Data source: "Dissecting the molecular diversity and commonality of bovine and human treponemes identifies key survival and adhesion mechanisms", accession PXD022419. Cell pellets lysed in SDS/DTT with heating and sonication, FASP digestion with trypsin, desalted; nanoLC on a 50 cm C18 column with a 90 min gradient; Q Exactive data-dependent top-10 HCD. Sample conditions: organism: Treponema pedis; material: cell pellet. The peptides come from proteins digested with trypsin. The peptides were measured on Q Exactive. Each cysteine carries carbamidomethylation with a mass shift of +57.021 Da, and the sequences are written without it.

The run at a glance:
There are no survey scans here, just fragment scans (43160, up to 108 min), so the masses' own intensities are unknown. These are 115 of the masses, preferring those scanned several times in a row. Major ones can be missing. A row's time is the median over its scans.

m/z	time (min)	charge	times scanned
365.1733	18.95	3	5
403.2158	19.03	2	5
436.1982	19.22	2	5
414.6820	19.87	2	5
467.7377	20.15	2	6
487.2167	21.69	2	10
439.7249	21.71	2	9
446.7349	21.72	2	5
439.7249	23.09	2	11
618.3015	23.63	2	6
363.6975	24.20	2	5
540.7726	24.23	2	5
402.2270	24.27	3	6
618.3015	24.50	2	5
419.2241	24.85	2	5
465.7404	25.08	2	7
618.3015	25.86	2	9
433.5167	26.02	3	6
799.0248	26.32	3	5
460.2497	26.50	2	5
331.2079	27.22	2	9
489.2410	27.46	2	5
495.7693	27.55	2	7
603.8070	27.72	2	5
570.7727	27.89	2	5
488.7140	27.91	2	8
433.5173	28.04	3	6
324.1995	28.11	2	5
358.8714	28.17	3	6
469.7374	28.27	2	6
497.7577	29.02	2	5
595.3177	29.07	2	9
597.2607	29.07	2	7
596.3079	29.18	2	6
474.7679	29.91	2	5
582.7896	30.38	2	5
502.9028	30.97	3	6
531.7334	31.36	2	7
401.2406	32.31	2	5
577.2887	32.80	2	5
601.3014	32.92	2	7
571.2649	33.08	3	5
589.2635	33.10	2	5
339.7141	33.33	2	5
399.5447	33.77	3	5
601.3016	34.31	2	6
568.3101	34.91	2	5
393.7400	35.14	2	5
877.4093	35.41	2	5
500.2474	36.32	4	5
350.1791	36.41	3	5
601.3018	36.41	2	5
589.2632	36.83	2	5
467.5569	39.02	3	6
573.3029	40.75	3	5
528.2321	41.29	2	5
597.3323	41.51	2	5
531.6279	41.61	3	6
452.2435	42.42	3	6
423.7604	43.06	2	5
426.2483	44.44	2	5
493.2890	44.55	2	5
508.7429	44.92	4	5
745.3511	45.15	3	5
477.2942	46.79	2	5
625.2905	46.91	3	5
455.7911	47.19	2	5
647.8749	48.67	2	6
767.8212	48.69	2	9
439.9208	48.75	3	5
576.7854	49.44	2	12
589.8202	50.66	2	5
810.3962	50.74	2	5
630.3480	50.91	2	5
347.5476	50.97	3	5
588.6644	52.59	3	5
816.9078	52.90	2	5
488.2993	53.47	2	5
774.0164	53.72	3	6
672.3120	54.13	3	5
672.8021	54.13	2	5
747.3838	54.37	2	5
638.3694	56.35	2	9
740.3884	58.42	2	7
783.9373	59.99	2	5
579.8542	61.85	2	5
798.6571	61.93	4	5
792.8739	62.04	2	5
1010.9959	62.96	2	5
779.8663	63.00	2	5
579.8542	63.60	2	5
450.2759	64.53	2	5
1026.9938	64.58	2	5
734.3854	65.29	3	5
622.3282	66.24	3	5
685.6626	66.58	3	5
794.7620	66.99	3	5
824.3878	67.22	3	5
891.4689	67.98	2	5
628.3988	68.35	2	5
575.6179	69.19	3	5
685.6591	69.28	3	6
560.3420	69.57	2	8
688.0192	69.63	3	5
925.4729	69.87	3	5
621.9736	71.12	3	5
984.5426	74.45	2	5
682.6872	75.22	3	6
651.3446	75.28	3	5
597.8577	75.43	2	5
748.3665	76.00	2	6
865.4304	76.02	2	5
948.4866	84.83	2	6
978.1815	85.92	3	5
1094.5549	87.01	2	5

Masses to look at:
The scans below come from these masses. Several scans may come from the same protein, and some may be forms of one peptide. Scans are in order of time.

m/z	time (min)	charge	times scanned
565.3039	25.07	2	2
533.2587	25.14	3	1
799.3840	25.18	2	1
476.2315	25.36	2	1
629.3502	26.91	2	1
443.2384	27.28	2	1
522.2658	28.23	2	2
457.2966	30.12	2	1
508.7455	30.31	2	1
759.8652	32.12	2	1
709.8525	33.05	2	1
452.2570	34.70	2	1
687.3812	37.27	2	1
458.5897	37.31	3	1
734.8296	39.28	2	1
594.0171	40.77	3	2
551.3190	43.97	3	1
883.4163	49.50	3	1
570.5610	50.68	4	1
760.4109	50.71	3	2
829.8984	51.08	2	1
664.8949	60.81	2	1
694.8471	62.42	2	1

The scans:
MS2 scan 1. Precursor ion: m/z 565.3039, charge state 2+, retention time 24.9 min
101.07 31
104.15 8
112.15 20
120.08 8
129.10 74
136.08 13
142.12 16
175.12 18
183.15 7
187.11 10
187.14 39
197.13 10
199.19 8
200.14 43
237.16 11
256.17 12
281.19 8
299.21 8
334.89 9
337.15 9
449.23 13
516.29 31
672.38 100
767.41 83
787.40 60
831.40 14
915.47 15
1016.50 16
Annotation:
  175.12 y1
  516.29 y4
  672.38 y6
  787.40 y7
  915.47 y8
  1016.50 y9
  449.23 y8-H2O^2
  197.13 b2-H2O
  187.14 a2
  101.07 Q immonium
First choice: LTQDGVNNIR (confidence 99%)
From: Small ribosomal subunit protein uS8 (rpsH, S6A259, Treponema pedis)

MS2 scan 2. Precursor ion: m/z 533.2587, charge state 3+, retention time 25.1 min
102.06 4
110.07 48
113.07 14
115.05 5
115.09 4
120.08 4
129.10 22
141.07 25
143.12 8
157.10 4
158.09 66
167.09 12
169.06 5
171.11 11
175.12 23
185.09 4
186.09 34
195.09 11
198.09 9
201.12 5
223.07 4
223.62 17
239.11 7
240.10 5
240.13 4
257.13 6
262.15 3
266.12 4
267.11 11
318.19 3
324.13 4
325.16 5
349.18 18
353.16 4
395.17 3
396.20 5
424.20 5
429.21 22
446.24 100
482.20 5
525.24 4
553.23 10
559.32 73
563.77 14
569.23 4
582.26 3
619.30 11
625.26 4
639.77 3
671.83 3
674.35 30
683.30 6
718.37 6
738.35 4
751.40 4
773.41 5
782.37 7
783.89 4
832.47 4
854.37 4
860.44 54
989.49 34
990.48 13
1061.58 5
Annotation:
  175.12 y1
  262.15 y2
  349.18 y3
  446.24 y4
  223.62 y4^2
  559.32 y5
  674.35 y6
  773.41 y7
  860.44 y8
  989.49 y9
  563.77 y10^2
  186.09 b2
  257.13 b3
  429.21 y4-NH3
  619.30 y12-NH3^2
  169.06 b2-NH3
  239.11 b3-H2O
  240.10 b3-NH3
  158.09 a2
  157.10 internal PS-CO
  167.09 internal GH-CO
  185.09 internal PS
  195.09 internal GH
  266.12 internal AGH
  267.11 internal HE
  324.13 internal GHE
  353.16 internal SAGH
  395.17 internal AGHE
  102.06 E immonium
  110.07 H immonium
First choice: NAASAGHESVDIPSSR (confidence 99%)
From: Small ribosomal subunit protein uS8 (rpsH, S6A259, Treponema pedis)

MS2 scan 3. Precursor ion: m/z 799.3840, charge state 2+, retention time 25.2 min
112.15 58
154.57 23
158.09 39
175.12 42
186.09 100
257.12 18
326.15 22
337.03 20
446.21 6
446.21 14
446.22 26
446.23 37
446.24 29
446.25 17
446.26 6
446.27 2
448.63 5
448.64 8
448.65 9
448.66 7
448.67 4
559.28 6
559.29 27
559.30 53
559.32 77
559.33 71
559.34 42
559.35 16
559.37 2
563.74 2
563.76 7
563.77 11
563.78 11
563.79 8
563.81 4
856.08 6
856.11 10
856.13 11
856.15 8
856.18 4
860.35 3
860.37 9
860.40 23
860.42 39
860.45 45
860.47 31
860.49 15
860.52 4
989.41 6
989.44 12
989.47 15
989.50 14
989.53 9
Same neutral mass as scan 2, at another charge and at about the same time. Shared peaks include that scan's b2, b3, y1, y4, y5, y8, y9 and y10^2.
Annotation:
  175.12 y1
  446.23 y4
  559.32 y5
  860.45 y8
  989.50 y9
  563.78 y10^2
  186.09 b2
  257.12 b3
  326.15 b4-H2O
  158.09 a2
First choice: NAASAGHESVDIPSSR (confidence 99%)
From: Small ribosomal subunit protein uS8 (rpsH, S6A259, Treponema pedis)

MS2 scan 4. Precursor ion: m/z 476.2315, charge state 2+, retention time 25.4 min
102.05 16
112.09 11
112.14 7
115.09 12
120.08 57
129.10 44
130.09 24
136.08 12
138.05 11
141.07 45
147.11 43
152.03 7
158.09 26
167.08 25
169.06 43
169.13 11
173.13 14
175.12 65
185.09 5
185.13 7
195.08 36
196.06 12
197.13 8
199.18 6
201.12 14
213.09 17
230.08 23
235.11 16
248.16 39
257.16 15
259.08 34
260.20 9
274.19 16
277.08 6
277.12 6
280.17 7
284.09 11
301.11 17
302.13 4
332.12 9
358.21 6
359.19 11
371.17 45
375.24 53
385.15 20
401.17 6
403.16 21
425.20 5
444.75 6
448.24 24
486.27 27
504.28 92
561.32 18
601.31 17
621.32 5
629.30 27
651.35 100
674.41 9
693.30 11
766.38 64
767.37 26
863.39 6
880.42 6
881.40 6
Annotation:
  175.12 y1
  274.19 y2
  375.24 y3
  504.28 y4
  651.35 y5
  766.38 y6
  880.42 y7
  301.11 b3
  257.16 y2-NH3
  358.21 y3-NH3
  486.27 y4-H2O
  863.39 y7-NH3
  169.06 b2-NH3
  284.09 b3-NH3
  158.09 a2
  173.13 internal TV-CO
  201.12 internal TV
  230.08 internal ND
  277.12 internal FE
  102.05 E immonium
  112.09 R-NH3 immonium
  120.08 F immonium
First choice: ANDFETVR (confidence 99%)
From: Acyl carrier protein (acpP, S6A1P2, Treponema pedis)

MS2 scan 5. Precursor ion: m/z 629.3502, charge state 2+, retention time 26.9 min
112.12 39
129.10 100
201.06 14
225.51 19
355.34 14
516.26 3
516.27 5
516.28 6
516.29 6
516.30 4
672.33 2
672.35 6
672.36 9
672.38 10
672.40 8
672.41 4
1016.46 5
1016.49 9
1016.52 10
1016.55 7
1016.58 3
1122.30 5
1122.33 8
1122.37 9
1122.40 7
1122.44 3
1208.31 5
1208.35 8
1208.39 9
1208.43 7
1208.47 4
Against scan 1, this peptide measures about 128.09 Da heavier. The peaks in common include that scan's y4, y6 and y9.
Annotation:
  516.29 y4
  672.38 y6
  1016.52 y9
First choice: KLTQDGVNNIR (confidence 85%); else another sequence or form (confidence 15%)
From: Small ribosomal subunit protein uS8 (rpsH, S6A259, Treponema pedis)

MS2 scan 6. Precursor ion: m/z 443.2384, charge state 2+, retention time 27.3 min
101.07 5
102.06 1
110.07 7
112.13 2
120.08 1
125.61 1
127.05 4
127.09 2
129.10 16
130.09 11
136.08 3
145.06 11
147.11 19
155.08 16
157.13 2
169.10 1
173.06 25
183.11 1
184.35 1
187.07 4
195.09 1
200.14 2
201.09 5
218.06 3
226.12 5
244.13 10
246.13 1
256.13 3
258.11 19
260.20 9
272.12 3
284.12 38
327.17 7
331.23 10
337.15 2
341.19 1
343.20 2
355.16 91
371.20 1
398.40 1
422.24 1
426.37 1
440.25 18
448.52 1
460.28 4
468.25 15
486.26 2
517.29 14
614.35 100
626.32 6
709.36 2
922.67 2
Annotation:
  147.11 y1
  260.20 y2
  331.23 y3
  460.28 y4
  517.29 y5
  614.35 y6
  173.06 b2
  272.12 b3
  129.10 y1-H2O
  130.09 y1-NH3
  145.06 a2
  244.13 a3
  127.09 internal PG-CO
  155.08 internal PG
  187.07 internal GE
  201.09 internal EA
  258.11 internal GEA
  284.12 internal PGE
  355.16 internal PGEA
  371.20 internal GEAI
  468.25 internal PGEAI
  102.06 E immonium
First choice: DGVPGEAIK (confidence 99%)
From: Glycine/sarcosine/betaine reductase complex protein A (grdA, S6A8F2, Treponema pedis)

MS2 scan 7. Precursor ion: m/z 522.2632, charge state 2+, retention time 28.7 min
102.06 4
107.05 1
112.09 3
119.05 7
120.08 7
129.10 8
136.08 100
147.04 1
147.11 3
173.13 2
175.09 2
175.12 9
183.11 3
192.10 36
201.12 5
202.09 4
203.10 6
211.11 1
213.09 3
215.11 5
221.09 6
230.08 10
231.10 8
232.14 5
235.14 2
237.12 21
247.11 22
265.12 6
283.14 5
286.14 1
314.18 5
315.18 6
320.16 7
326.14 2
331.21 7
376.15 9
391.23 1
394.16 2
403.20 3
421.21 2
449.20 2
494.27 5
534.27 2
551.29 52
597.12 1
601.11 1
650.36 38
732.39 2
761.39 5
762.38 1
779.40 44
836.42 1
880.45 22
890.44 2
Annotation:
  175.12 y1
  232.14 y2
  331.21 y3
  494.27 y4
  551.29 y5
  650.36 y6
  779.40 y7
  880.45 y8
  265.12 b2
  394.16 b3
  215.11 y2-NH3
  314.18 y3-NH3
  534.27 y5-NH3
  761.39 y7-H2O
  762.38 y7-NH3
  247.11 b2-H2O
  376.15 b3-H2O
  237.12 a2
  203.10 internal TE-CO
  213.09 internal TE-H2O
  221.09 internal GY
  231.10 internal TE
  286.14 internal EVG
  320.16 internal VGY
  449.20 internal EVGY
  102.06 E immonium
  112.09 R-NH3 immonium
  136.08 Y immonium
First choice: YTEVGYVGR (confidence 99%)
From: ATP-dependent protease ATPase subunit HslU (hslU, A0A0B7GV17, Treponema phagedenis)

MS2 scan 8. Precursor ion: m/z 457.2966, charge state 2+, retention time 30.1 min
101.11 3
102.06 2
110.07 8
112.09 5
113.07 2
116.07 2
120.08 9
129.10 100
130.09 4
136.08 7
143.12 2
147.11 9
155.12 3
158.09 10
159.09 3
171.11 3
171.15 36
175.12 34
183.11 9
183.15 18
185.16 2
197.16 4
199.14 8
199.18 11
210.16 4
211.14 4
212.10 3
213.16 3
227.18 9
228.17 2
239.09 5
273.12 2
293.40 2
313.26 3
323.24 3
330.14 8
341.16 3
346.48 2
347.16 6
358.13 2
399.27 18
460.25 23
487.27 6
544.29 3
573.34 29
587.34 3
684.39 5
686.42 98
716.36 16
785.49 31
Annotation:
  175.12 y1
  347.16 y3
  460.25 y4
  573.34 y5
  686.42 y6
  785.49 y7
  228.17 b2
  158.09 y1-NH3
  273.12 y2-NH3
  330.14 y3-NH3
  210.16 b2-H2O
  211.14 b2-NH3
  323.24 b3-H2O
  101.11 a1
  313.26 a3
  143.12 internal IG-CO
  171.11 internal IG
  185.16 internal VI-CO
  199.18 internal II-CO
  213.16 internal VI
  227.18 internal II
  112.09 R-NH3 immonium
First choice: KVIIIGDR (confidence 99%)
From: Glycine/sarcosine/betaine reductase complex protein A (grdA, S6A8F2, Treponema pedis)

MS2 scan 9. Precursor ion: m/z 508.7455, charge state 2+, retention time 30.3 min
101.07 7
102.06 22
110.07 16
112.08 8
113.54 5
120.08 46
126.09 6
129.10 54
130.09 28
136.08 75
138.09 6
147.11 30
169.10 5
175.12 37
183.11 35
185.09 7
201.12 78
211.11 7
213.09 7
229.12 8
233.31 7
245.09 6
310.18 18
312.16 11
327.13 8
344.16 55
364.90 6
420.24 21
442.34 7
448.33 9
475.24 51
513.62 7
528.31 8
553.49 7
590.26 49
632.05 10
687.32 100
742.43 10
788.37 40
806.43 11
Annotation:
  175.12 y1
  475.24 y3
  590.26 y4
  687.32 y5
  344.16 y5^2
  788.37 y6
  229.12 b2
  211.11 b2-H2O
  312.16 b3-H2O
  102.06 a1
  201.12 a2
  185.09 internal PD-CO
  213.09 internal PD
  327.13 internal PDN
First choice: EVTPDNWR (confidence 99%)
From: Acetyltransferase (TPE_0296, S5ZJR4, Treponema pedis)

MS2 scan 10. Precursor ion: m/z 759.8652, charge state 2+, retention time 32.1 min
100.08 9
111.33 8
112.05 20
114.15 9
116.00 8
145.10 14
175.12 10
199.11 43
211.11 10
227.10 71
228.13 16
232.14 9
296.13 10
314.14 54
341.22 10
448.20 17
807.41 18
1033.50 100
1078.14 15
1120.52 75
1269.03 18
Annotation:
  175.12 y1
  232.14 y2
  807.41 y7
  1033.50 y9
  1120.52 y10
  145.10 a2
  199.11 internal PE-CO
  227.10 internal PE
  228.13 internal NL
  314.14 internal PES
First choice: TAPESPEANYNLGR (confidence 90%)
From: TPR protein (TPE_0219, S5ZRQ4, Treponema pedis)

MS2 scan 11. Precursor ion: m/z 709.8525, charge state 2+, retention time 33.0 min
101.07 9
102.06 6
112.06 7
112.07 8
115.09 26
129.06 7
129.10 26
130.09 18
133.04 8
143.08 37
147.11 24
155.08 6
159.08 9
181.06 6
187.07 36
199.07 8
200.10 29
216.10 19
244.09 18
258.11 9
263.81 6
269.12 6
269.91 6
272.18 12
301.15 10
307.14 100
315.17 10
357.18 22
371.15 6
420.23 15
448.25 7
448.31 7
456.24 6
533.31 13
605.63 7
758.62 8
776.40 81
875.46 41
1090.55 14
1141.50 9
Annotation:
  147.11 y1
  307.14 y2
  420.23 y3
  533.31 y4
  776.40 y7
  875.46 y8
  1090.55 y10
  143.08 b2
  200.10 b3
  129.10 y1-H2O
  130.09 y1-NH3
  115.09 a2
  129.06 internal AG
  159.08 internal GE-CO
  187.07 internal GE
  216.10 internal SQ
  244.09 internal GGE
  258.11 internal AGE
  315.17 internal SQV
  357.18 internal GGEL
  101.07 Q immonium
  102.06 E immonium
  133.04 C(cam) immonium
First choice: AAGESQVGGELICK (confidence 99%)
From: Small ribosomal subunit protein uS8 (rpsH, S6A259, Treponema pedis)

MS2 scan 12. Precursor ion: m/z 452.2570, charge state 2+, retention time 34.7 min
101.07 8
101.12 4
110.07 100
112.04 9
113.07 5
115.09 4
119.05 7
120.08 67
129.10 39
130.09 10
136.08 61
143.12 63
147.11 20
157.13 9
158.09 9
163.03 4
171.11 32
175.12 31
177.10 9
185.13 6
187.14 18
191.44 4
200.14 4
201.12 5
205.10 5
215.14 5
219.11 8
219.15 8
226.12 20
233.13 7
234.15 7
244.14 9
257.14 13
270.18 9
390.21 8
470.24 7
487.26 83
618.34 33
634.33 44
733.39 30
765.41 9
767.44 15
Annotation:
  175.12 y1
  390.21 y3
  487.26 y4
  244.14 y4^2
  634.33 y5
  733.39 y6
  171.11 b2
  270.18 b3
  158.09 y1-NH3
  470.24 y4-NH3
  143.12 a2
  226.12 internal PQ
  101.07 Q immonium
  120.08 F immonium
First choice: GIVFPQSR (confidence 99%)
From: TPR protein (TPE_0219, S5ZRQ4, Treponema pedis)

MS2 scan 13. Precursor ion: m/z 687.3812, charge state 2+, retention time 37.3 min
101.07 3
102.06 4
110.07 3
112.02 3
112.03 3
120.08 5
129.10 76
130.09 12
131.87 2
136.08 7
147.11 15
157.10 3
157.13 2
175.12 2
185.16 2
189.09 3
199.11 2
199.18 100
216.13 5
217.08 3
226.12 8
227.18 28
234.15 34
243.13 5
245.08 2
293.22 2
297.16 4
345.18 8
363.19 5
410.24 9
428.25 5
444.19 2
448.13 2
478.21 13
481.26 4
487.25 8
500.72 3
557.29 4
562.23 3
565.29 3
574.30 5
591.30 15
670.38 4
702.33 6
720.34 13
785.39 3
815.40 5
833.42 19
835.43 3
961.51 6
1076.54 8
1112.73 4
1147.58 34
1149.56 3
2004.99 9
Annotation:
  147.11 y1
  234.15 y2
  363.19 y3
  478.21 y4
  591.30 y5
  720.34 y6
  833.42 y7
  961.51 y8
  481.26 y8^2
  1076.54 y9
  1147.58 y10
  574.30 y10^2
  227.18 b2
  129.10 y1-H2O
  130.09 y1-NH3
  216.13 y2-H2O
  345.18 y3-H2O
  702.33 y6-H2O
  815.40 y7-H2O
  565.29 y10-H2O^2
  199.18 a2
  189.09 internal ES-CO
  217.08 internal ES
  243.13 internal LE
  245.08 internal DE
  428.25 internal IADK
  102.06 E immonium
First choice: LIADKLEIDESK (confidence 99%)
From: Acyl carrier protein (acpP, S6A1P2, Treponema pedis)

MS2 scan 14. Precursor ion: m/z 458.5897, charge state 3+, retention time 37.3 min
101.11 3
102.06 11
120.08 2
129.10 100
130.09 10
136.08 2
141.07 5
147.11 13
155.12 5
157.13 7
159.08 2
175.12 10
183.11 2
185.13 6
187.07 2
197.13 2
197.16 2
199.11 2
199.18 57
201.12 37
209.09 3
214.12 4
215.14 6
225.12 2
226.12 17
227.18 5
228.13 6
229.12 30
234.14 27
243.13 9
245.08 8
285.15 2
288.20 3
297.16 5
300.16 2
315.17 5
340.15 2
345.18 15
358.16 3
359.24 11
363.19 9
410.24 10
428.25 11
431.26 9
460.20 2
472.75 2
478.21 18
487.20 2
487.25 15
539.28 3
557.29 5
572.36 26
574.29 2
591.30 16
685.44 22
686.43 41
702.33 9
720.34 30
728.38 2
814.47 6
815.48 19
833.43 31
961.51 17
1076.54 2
The same neutral mass as scan 13, at another charge and at about the same time. The peaks in common include that scan's y3, y4, y5, y6, y7, y8, y9 and y10^2.
Annotation:
  147.11 y1
  234.14 y2
  363.19 y3
  478.21 y4
  591.30 y5
  720.34 y6
  833.43 y7
  961.51 y8
  1076.54 y9
  574.29 y10^2
  227.18 b2
  129.10 y1-H2O
  130.09 y1-NH3
  345.18 y3-H2O
  460.20 y4-H2O
  702.33 y6-H2O
  472.75 y8-NH3^2
  199.18 a2
  300.16 internal IAD
  315.17 internal ADK
  340.15 internal EID-H2O
  358.16 internal EID
  428.25 internal IADK
  487.20 internal EIDE
  101.11 K immonium
  102.06 E immonium
First choice: LIADKLEIDESK (confidence 99%)
From: Acyl carrier protein (acpP, S6A1P2, Treponema pedis)
Likely co-fragmented peptide: VEINVAIR, charge 2, m/z 457.28; its peaks: y1 175.12, b2 229.12, y2 288.20, y3 359.24, y5 572.36, y6 685.44, y7 814.47

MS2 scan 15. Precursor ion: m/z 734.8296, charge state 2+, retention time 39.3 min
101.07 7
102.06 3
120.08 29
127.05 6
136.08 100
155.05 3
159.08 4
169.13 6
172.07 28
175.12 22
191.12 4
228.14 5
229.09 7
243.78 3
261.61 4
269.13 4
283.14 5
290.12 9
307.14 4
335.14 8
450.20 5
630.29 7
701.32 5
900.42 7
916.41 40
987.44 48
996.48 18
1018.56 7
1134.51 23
Annotation:
  175.12 y1
  630.29 y4
  701.32 y5
  916.41 y7
  987.44 y8
  1134.51 y9
  172.07 b2
  335.14 b3
  450.20 y3-NH3
  155.05 b2-NH3
  307.14 a3
  159.08 internal AS
  101.07 Q immonium
  102.06 E immonium
  120.08 F immonium
  136.08 Y immonium
First choice: GNYFASQAYYER (confidence 99%)
From: TPR protein (TPE_0219, S5ZRQ4, Treponema pedis)

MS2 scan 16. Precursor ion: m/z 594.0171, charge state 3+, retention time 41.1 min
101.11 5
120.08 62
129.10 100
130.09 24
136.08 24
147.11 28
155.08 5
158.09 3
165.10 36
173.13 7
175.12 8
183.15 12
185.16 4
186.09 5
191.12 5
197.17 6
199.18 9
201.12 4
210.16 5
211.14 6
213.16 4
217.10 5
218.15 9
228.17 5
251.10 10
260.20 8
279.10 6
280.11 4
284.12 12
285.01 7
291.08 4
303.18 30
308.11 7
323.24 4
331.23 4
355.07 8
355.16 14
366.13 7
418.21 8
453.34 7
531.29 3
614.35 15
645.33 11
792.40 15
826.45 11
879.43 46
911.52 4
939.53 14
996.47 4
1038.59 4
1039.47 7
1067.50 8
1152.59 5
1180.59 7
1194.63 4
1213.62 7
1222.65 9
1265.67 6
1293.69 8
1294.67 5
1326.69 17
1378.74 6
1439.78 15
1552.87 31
Against scan 8, this peptide measures about 866.45 Da heavier. Shared peaks include scan 8's b2. Shifted by that mass: that scan's y3 to 1213.62 (y12 here), y4 to 1326.69 (y13 here), y5 to 1439.78 (y14 here), y6 to 1552.87 (y15 here).
Annotation:
  147.11 y1
  260.20 y2
  331.23 y3
  614.35 y6
  1213.62 y12
  1326.69 y13
  1439.78 y14
  1552.87 y15
  228.17 b2
  129.10 y1-H2O
  130.09 y1-NH3
  210.16 b2-H2O
  211.14 b2-NH3
  323.24 b3-H2O
  101.11 a1
  284.12 internal PGE
  355.16 internal PGEA
First choice: KVIIIGDRDGVPGEAIK (confidence 99%)
From: Glycine/sarcosine/betaine reductase complex protein A (grdA, S6A8F2, Treponema pedis)
Likely co-fragmented peptide: FCSFNIDGAR, charge 2, m/z 593.77; its peaks: y1 175.12, y3 303.18, b2 308.11, y4 418.21, y5 531.29, y6 645.33, y7 792.40, y8 879.43

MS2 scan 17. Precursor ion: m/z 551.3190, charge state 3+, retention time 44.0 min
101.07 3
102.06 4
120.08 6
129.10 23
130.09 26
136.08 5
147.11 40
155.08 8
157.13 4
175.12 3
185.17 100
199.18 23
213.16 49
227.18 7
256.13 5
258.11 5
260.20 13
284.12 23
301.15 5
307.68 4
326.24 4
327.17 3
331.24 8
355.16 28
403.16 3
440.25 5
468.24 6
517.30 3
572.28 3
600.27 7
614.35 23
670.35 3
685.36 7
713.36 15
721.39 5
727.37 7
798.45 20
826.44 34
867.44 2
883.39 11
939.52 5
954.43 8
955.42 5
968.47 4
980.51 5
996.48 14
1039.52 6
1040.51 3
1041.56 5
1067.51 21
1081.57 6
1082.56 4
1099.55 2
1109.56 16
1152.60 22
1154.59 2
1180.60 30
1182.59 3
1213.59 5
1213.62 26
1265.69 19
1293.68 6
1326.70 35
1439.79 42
Compared with scan 16, the neutral mass is about 128.09 Da lighter. The peaks in common include that scan's y1, y2, y3, y6, y12, y13 and y14.
Annotation:
  147.11 y1
  260.20 y2
  331.24 y3
  517.30 y5
  614.35 y6
  307.68 y6^2
  1041.56 y10
  1213.62 y12
  1326.70 y13
  1439.79 y14
  213.16 b2
  326.24 b3
  939.52 b9
  129.10 y1-H2O
  130.09 y1-NH3
  185.17 a2
  155.08 internal PG
  199.18 internal II-CO
  227.18 internal II
  258.11 internal GEA
  284.12 internal PGE
  355.16 internal PGEA
  468.24 internal PGEAI
  102.06 E immonium
First choice: VIIIGDRDGVPGEAIK (confidence 99%)
From: Glycine/sarcosine/betaine reductase complex protein A (grdA, S6A8F2, Treponema pedis)

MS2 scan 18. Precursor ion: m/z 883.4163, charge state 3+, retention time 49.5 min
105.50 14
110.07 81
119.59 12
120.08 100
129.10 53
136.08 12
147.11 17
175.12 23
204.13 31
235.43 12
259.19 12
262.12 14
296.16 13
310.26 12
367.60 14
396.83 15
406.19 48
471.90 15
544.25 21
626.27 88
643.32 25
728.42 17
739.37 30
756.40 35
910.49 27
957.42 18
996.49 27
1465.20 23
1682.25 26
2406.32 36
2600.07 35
Annotation:
  147.11 y1
  204.13 y2
  406.19 y4
  626.27 y6
  739.37 y7
  996.49 y10
  544.25 b5
  643.32 b6
  756.40 b7
  129.10 y1-H2O
  910.49 b9-H2O
  262.12 internal FN
  110.07 H immonium
  120.08 F immonium
  136.08 Y immonium
First choice: YAHTAVITAFNCSSEGTVIGYSDGK (confidence 90%)
From: Uncharacterized protein (TPE_2219, S6A1I2, Treponema pedis)

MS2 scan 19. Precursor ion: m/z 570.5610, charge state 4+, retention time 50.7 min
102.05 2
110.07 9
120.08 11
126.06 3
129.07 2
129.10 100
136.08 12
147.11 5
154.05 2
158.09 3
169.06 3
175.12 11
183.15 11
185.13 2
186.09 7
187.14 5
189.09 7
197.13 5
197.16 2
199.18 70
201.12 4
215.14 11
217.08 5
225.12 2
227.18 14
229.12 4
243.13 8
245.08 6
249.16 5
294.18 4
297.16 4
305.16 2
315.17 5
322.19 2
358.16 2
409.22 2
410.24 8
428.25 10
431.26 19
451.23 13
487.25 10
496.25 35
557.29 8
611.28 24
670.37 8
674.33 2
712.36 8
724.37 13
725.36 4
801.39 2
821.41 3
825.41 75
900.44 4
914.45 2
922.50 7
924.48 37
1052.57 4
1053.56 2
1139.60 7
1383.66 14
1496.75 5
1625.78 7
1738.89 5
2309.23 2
Relative to scan 13, this peptide measures about 905.47 Da heavier. The peaks in common include that scan's b2. Shifted by that mass: that scan's y1 to 1052.57 (y9 here), y2 to 1139.60 (y10 here), y5 to 1496.75 (y13 here), y7 to 1738.89 (y15 here).
Annotation:
  175.12 y1
  322.19 y2
  409.22 y3
  496.25 y4
  611.28 y5
  724.37 y6
  825.41 y7
  924.48 y8
  1052.57 y9
  1139.60 y10
  1496.75 y13
  1738.89 y15
  227.18 b2
  158.09 y1-NH3
  305.16 y2-NH3
  199.18 a2
  185.13 internal IA
  187.14 internal TL-CO
  189.09 internal ES-CO
  197.13 internal TL-H2O
  201.12 internal VT
  215.14 internal TL
  217.08 internal ES
  225.12 internal LE-H2O
  229.12 internal ID
  243.13 internal LE
  245.08 internal DE
  315.17 internal ADK
  358.16 internal EID
  428.25 internal IADK
  102.05 E immonium
  120.08 F immonium
First choice: LIADKLEIDESKVTLDSSFR (confidence 99%)
From: Acyl carrier protein (acpP, S6A1P2, Treponema pedis)

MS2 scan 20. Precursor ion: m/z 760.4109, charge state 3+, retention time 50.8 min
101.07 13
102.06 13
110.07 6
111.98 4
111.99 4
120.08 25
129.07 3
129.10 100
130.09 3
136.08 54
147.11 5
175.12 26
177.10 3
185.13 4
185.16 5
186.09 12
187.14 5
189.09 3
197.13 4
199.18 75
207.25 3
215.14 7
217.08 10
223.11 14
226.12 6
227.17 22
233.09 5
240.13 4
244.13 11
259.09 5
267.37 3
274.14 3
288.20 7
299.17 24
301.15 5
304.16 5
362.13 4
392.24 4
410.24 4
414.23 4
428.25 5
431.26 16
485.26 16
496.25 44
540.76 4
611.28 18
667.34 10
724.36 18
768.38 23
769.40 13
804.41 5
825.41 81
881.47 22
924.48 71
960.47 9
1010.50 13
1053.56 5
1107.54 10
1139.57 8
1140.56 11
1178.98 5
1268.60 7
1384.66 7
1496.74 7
The same neutral mass as scan 19, at another charge and at about the same time. Shared peaks include that scan's b2, y1, y4, y5, y6, y7, y8 and y13.
Annotation:
  175.12 y1
  496.25 y4
  611.28 y5
  724.36 y6
  825.41 y7
  924.48 y8
  1496.74 y13
  227.17 b2
  392.24 b7^2
  804.41 y14-H2O^2
  199.18 a2
  185.13 internal IA
  187.14 internal TL-CO
  189.09 internal ES-CO
  197.13 internal TL-H2O
  215.14 internal TL
  217.08 internal ES
  244.13 internal DK
  428.25 internal IADK
  102.06 E immonium
  120.08 F immonium
First choice: LIADKLEIDESKVTLDSSFR (confidence 90%)
From: Acyl carrier protein (acpP, S6A1P2, Treponema pedis)
Likely co-fragmented peptide: YSEEELTSYLER, charge 2, m/z 759.85; its peaks: y2 304.16, y5 667.34, y6 768.38, y7 881.47, y10 1268.60

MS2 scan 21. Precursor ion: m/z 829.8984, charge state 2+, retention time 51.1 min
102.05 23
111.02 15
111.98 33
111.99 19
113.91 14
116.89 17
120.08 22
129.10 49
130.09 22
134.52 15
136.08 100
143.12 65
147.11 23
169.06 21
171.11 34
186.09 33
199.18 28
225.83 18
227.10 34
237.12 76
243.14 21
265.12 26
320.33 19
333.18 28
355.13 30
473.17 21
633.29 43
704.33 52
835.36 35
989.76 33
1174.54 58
Annotation:
  147.11 y1
  333.18 y3
  633.29 y5
  704.33 y6
  835.36 y7
  1174.54 y10
  171.11 b2
  129.10 y1-H2O
  130.09 y1-NH3
  143.12 a2
  102.05 E immonium
First choice: GIANEPEIMANWGEK (confidence 99%)
From: TPR protein (TPE_0219, S5ZRQ4, Treponema pedis)

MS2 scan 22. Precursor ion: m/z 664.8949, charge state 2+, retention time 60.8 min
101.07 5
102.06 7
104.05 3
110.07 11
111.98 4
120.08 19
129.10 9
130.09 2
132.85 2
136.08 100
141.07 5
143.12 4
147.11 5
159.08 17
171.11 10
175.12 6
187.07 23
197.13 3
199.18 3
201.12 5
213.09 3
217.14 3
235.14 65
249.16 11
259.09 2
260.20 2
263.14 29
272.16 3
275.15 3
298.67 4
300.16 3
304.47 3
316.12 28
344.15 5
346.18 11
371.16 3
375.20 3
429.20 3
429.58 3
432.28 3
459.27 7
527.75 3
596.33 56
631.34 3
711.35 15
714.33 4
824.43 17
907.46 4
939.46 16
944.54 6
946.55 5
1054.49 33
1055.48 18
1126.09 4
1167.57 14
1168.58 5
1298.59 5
Annotation:
  147.11 y1
  631.34 y5
  944.54 y8
  159.08 b2
  272.16 b3
  129.10 y1-H2O
  130.09 y1-NH3
  141.07 b2-H2O
  101.07 Q immonium
  102.06 E immonium
First choice: TGLLTVLLQNEK (confidence 90%)
From: Uncharacterized protein (TPE_2219, S6A1I2, Treponema pedis)

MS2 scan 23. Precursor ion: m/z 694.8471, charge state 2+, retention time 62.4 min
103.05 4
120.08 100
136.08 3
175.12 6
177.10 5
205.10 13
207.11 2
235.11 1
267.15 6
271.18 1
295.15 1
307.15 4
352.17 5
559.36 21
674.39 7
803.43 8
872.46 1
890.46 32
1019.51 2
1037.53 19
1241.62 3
Annotation:
  175.12 y1
  559.36 y5
  674.39 y6
  803.43 y7
  890.46 y8
  1037.53 y9
  1241.62 y11
  205.10 b2
  352.17 b3
  271.18 y2-NH3
  1019.51 y9-H2O
  177.10 a2
  207.11 internal FS-CO
  235.11 internal FS
  267.15 internal FF-CO
  295.15 internal FF
  120.08 F immonium
First choice: FGFFSEDGTILR (confidence 99%)
From: Uncharacterized protein (TPE_2219, S6A1I2, Treponema pedis)

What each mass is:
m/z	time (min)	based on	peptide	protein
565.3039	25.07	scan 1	LTQDGVNNIR	rpsH
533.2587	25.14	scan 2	NAASAGHESVDIPSSR	rpsH
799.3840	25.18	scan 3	NAASAGHESVDIPSSR	rpsH
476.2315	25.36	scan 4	ANDFETVR	acpP
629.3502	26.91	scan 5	KLTQDGVNNIR	rpsH
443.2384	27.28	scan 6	DGVPGEAIK	grdA
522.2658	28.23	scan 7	YTEVGYVGR	hslU
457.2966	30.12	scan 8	KVIIIGDR	grdA
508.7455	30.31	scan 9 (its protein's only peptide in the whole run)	EVTPDNWR	Acetyltransferase (S5ZJR4) (rests on one peptide)
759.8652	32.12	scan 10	TAPESPEANYNLGR	TPR protein (S5ZRQ4)
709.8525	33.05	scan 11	AAGESQVGGELICK	rpsH
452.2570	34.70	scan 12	GIVFPQSR	TPR protein (S5ZRQ4)
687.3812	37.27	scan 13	LIADKLEIDESK	acpP
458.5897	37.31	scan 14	LIADKLEIDESK	acpP
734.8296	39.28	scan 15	GNYFASQAYYER	TPR protein (S5ZRQ4)
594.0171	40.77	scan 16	KVIIIGDRDGVPGEAIK	grdA
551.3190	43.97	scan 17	VIIIGDRDGVPGEAIK	grdA
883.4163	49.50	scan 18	YAHTAVITAFNCSSEGTVIGYSDGK	Uncharacterized protein (S6A1I2)
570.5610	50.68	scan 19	LIADKLEIDESKVTLDSSFR	acpP
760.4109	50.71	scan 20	LIADKLEIDESKVTLDSSFR	acpP
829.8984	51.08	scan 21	GIANEPEIMANWGEK	TPR protein (S5ZRQ4)
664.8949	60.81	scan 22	TGLLTVLLQNEK	Uncharacterized protein (S6A1I2)
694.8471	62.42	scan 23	FGFFSEDGTILR	Uncharacterized protein (S6A1I2)

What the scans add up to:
- Scans 1, 2, 3, 5 and 11: 4 peptides of Small ribosomal subunit protein uS8 (rpsH, S6A259, Treponema pedis). These scans cover residues 7-22, 42-52 and 108-121 of its 123 residues.
- Scans 4, 13, 14, 19 and 20: 3 peptides of Acyl carrier protein (acpP, S6A1P2, Treponema pedis). These scans cover residues 11-30 and 60-67 of its 78 residues.
- Scans 6, 8, 16 and 17: 4 peptides of Glycine/sarcosine/betaine reductase complex protein A (grdA, S6A8F2, Treponema pedis). These scans cover residues 7-23 of its 42 residues.
- Scans 10, 12, 15 and 21: 4 peptides of TPR protein (TPE_0219, S5ZRQ4, Treponema pedis). These scans cover residues 16-30, 852-865, 1031-1042 and 1055-1062 of its 1167 residues.
- Scans 18, 22 and 23: 3 peptides of Uncharacterized protein (TPE_2219, S6A1I2, Treponema pedis). These scans cover residues 76-87, 161-185 and 305-316 of its 366 residues.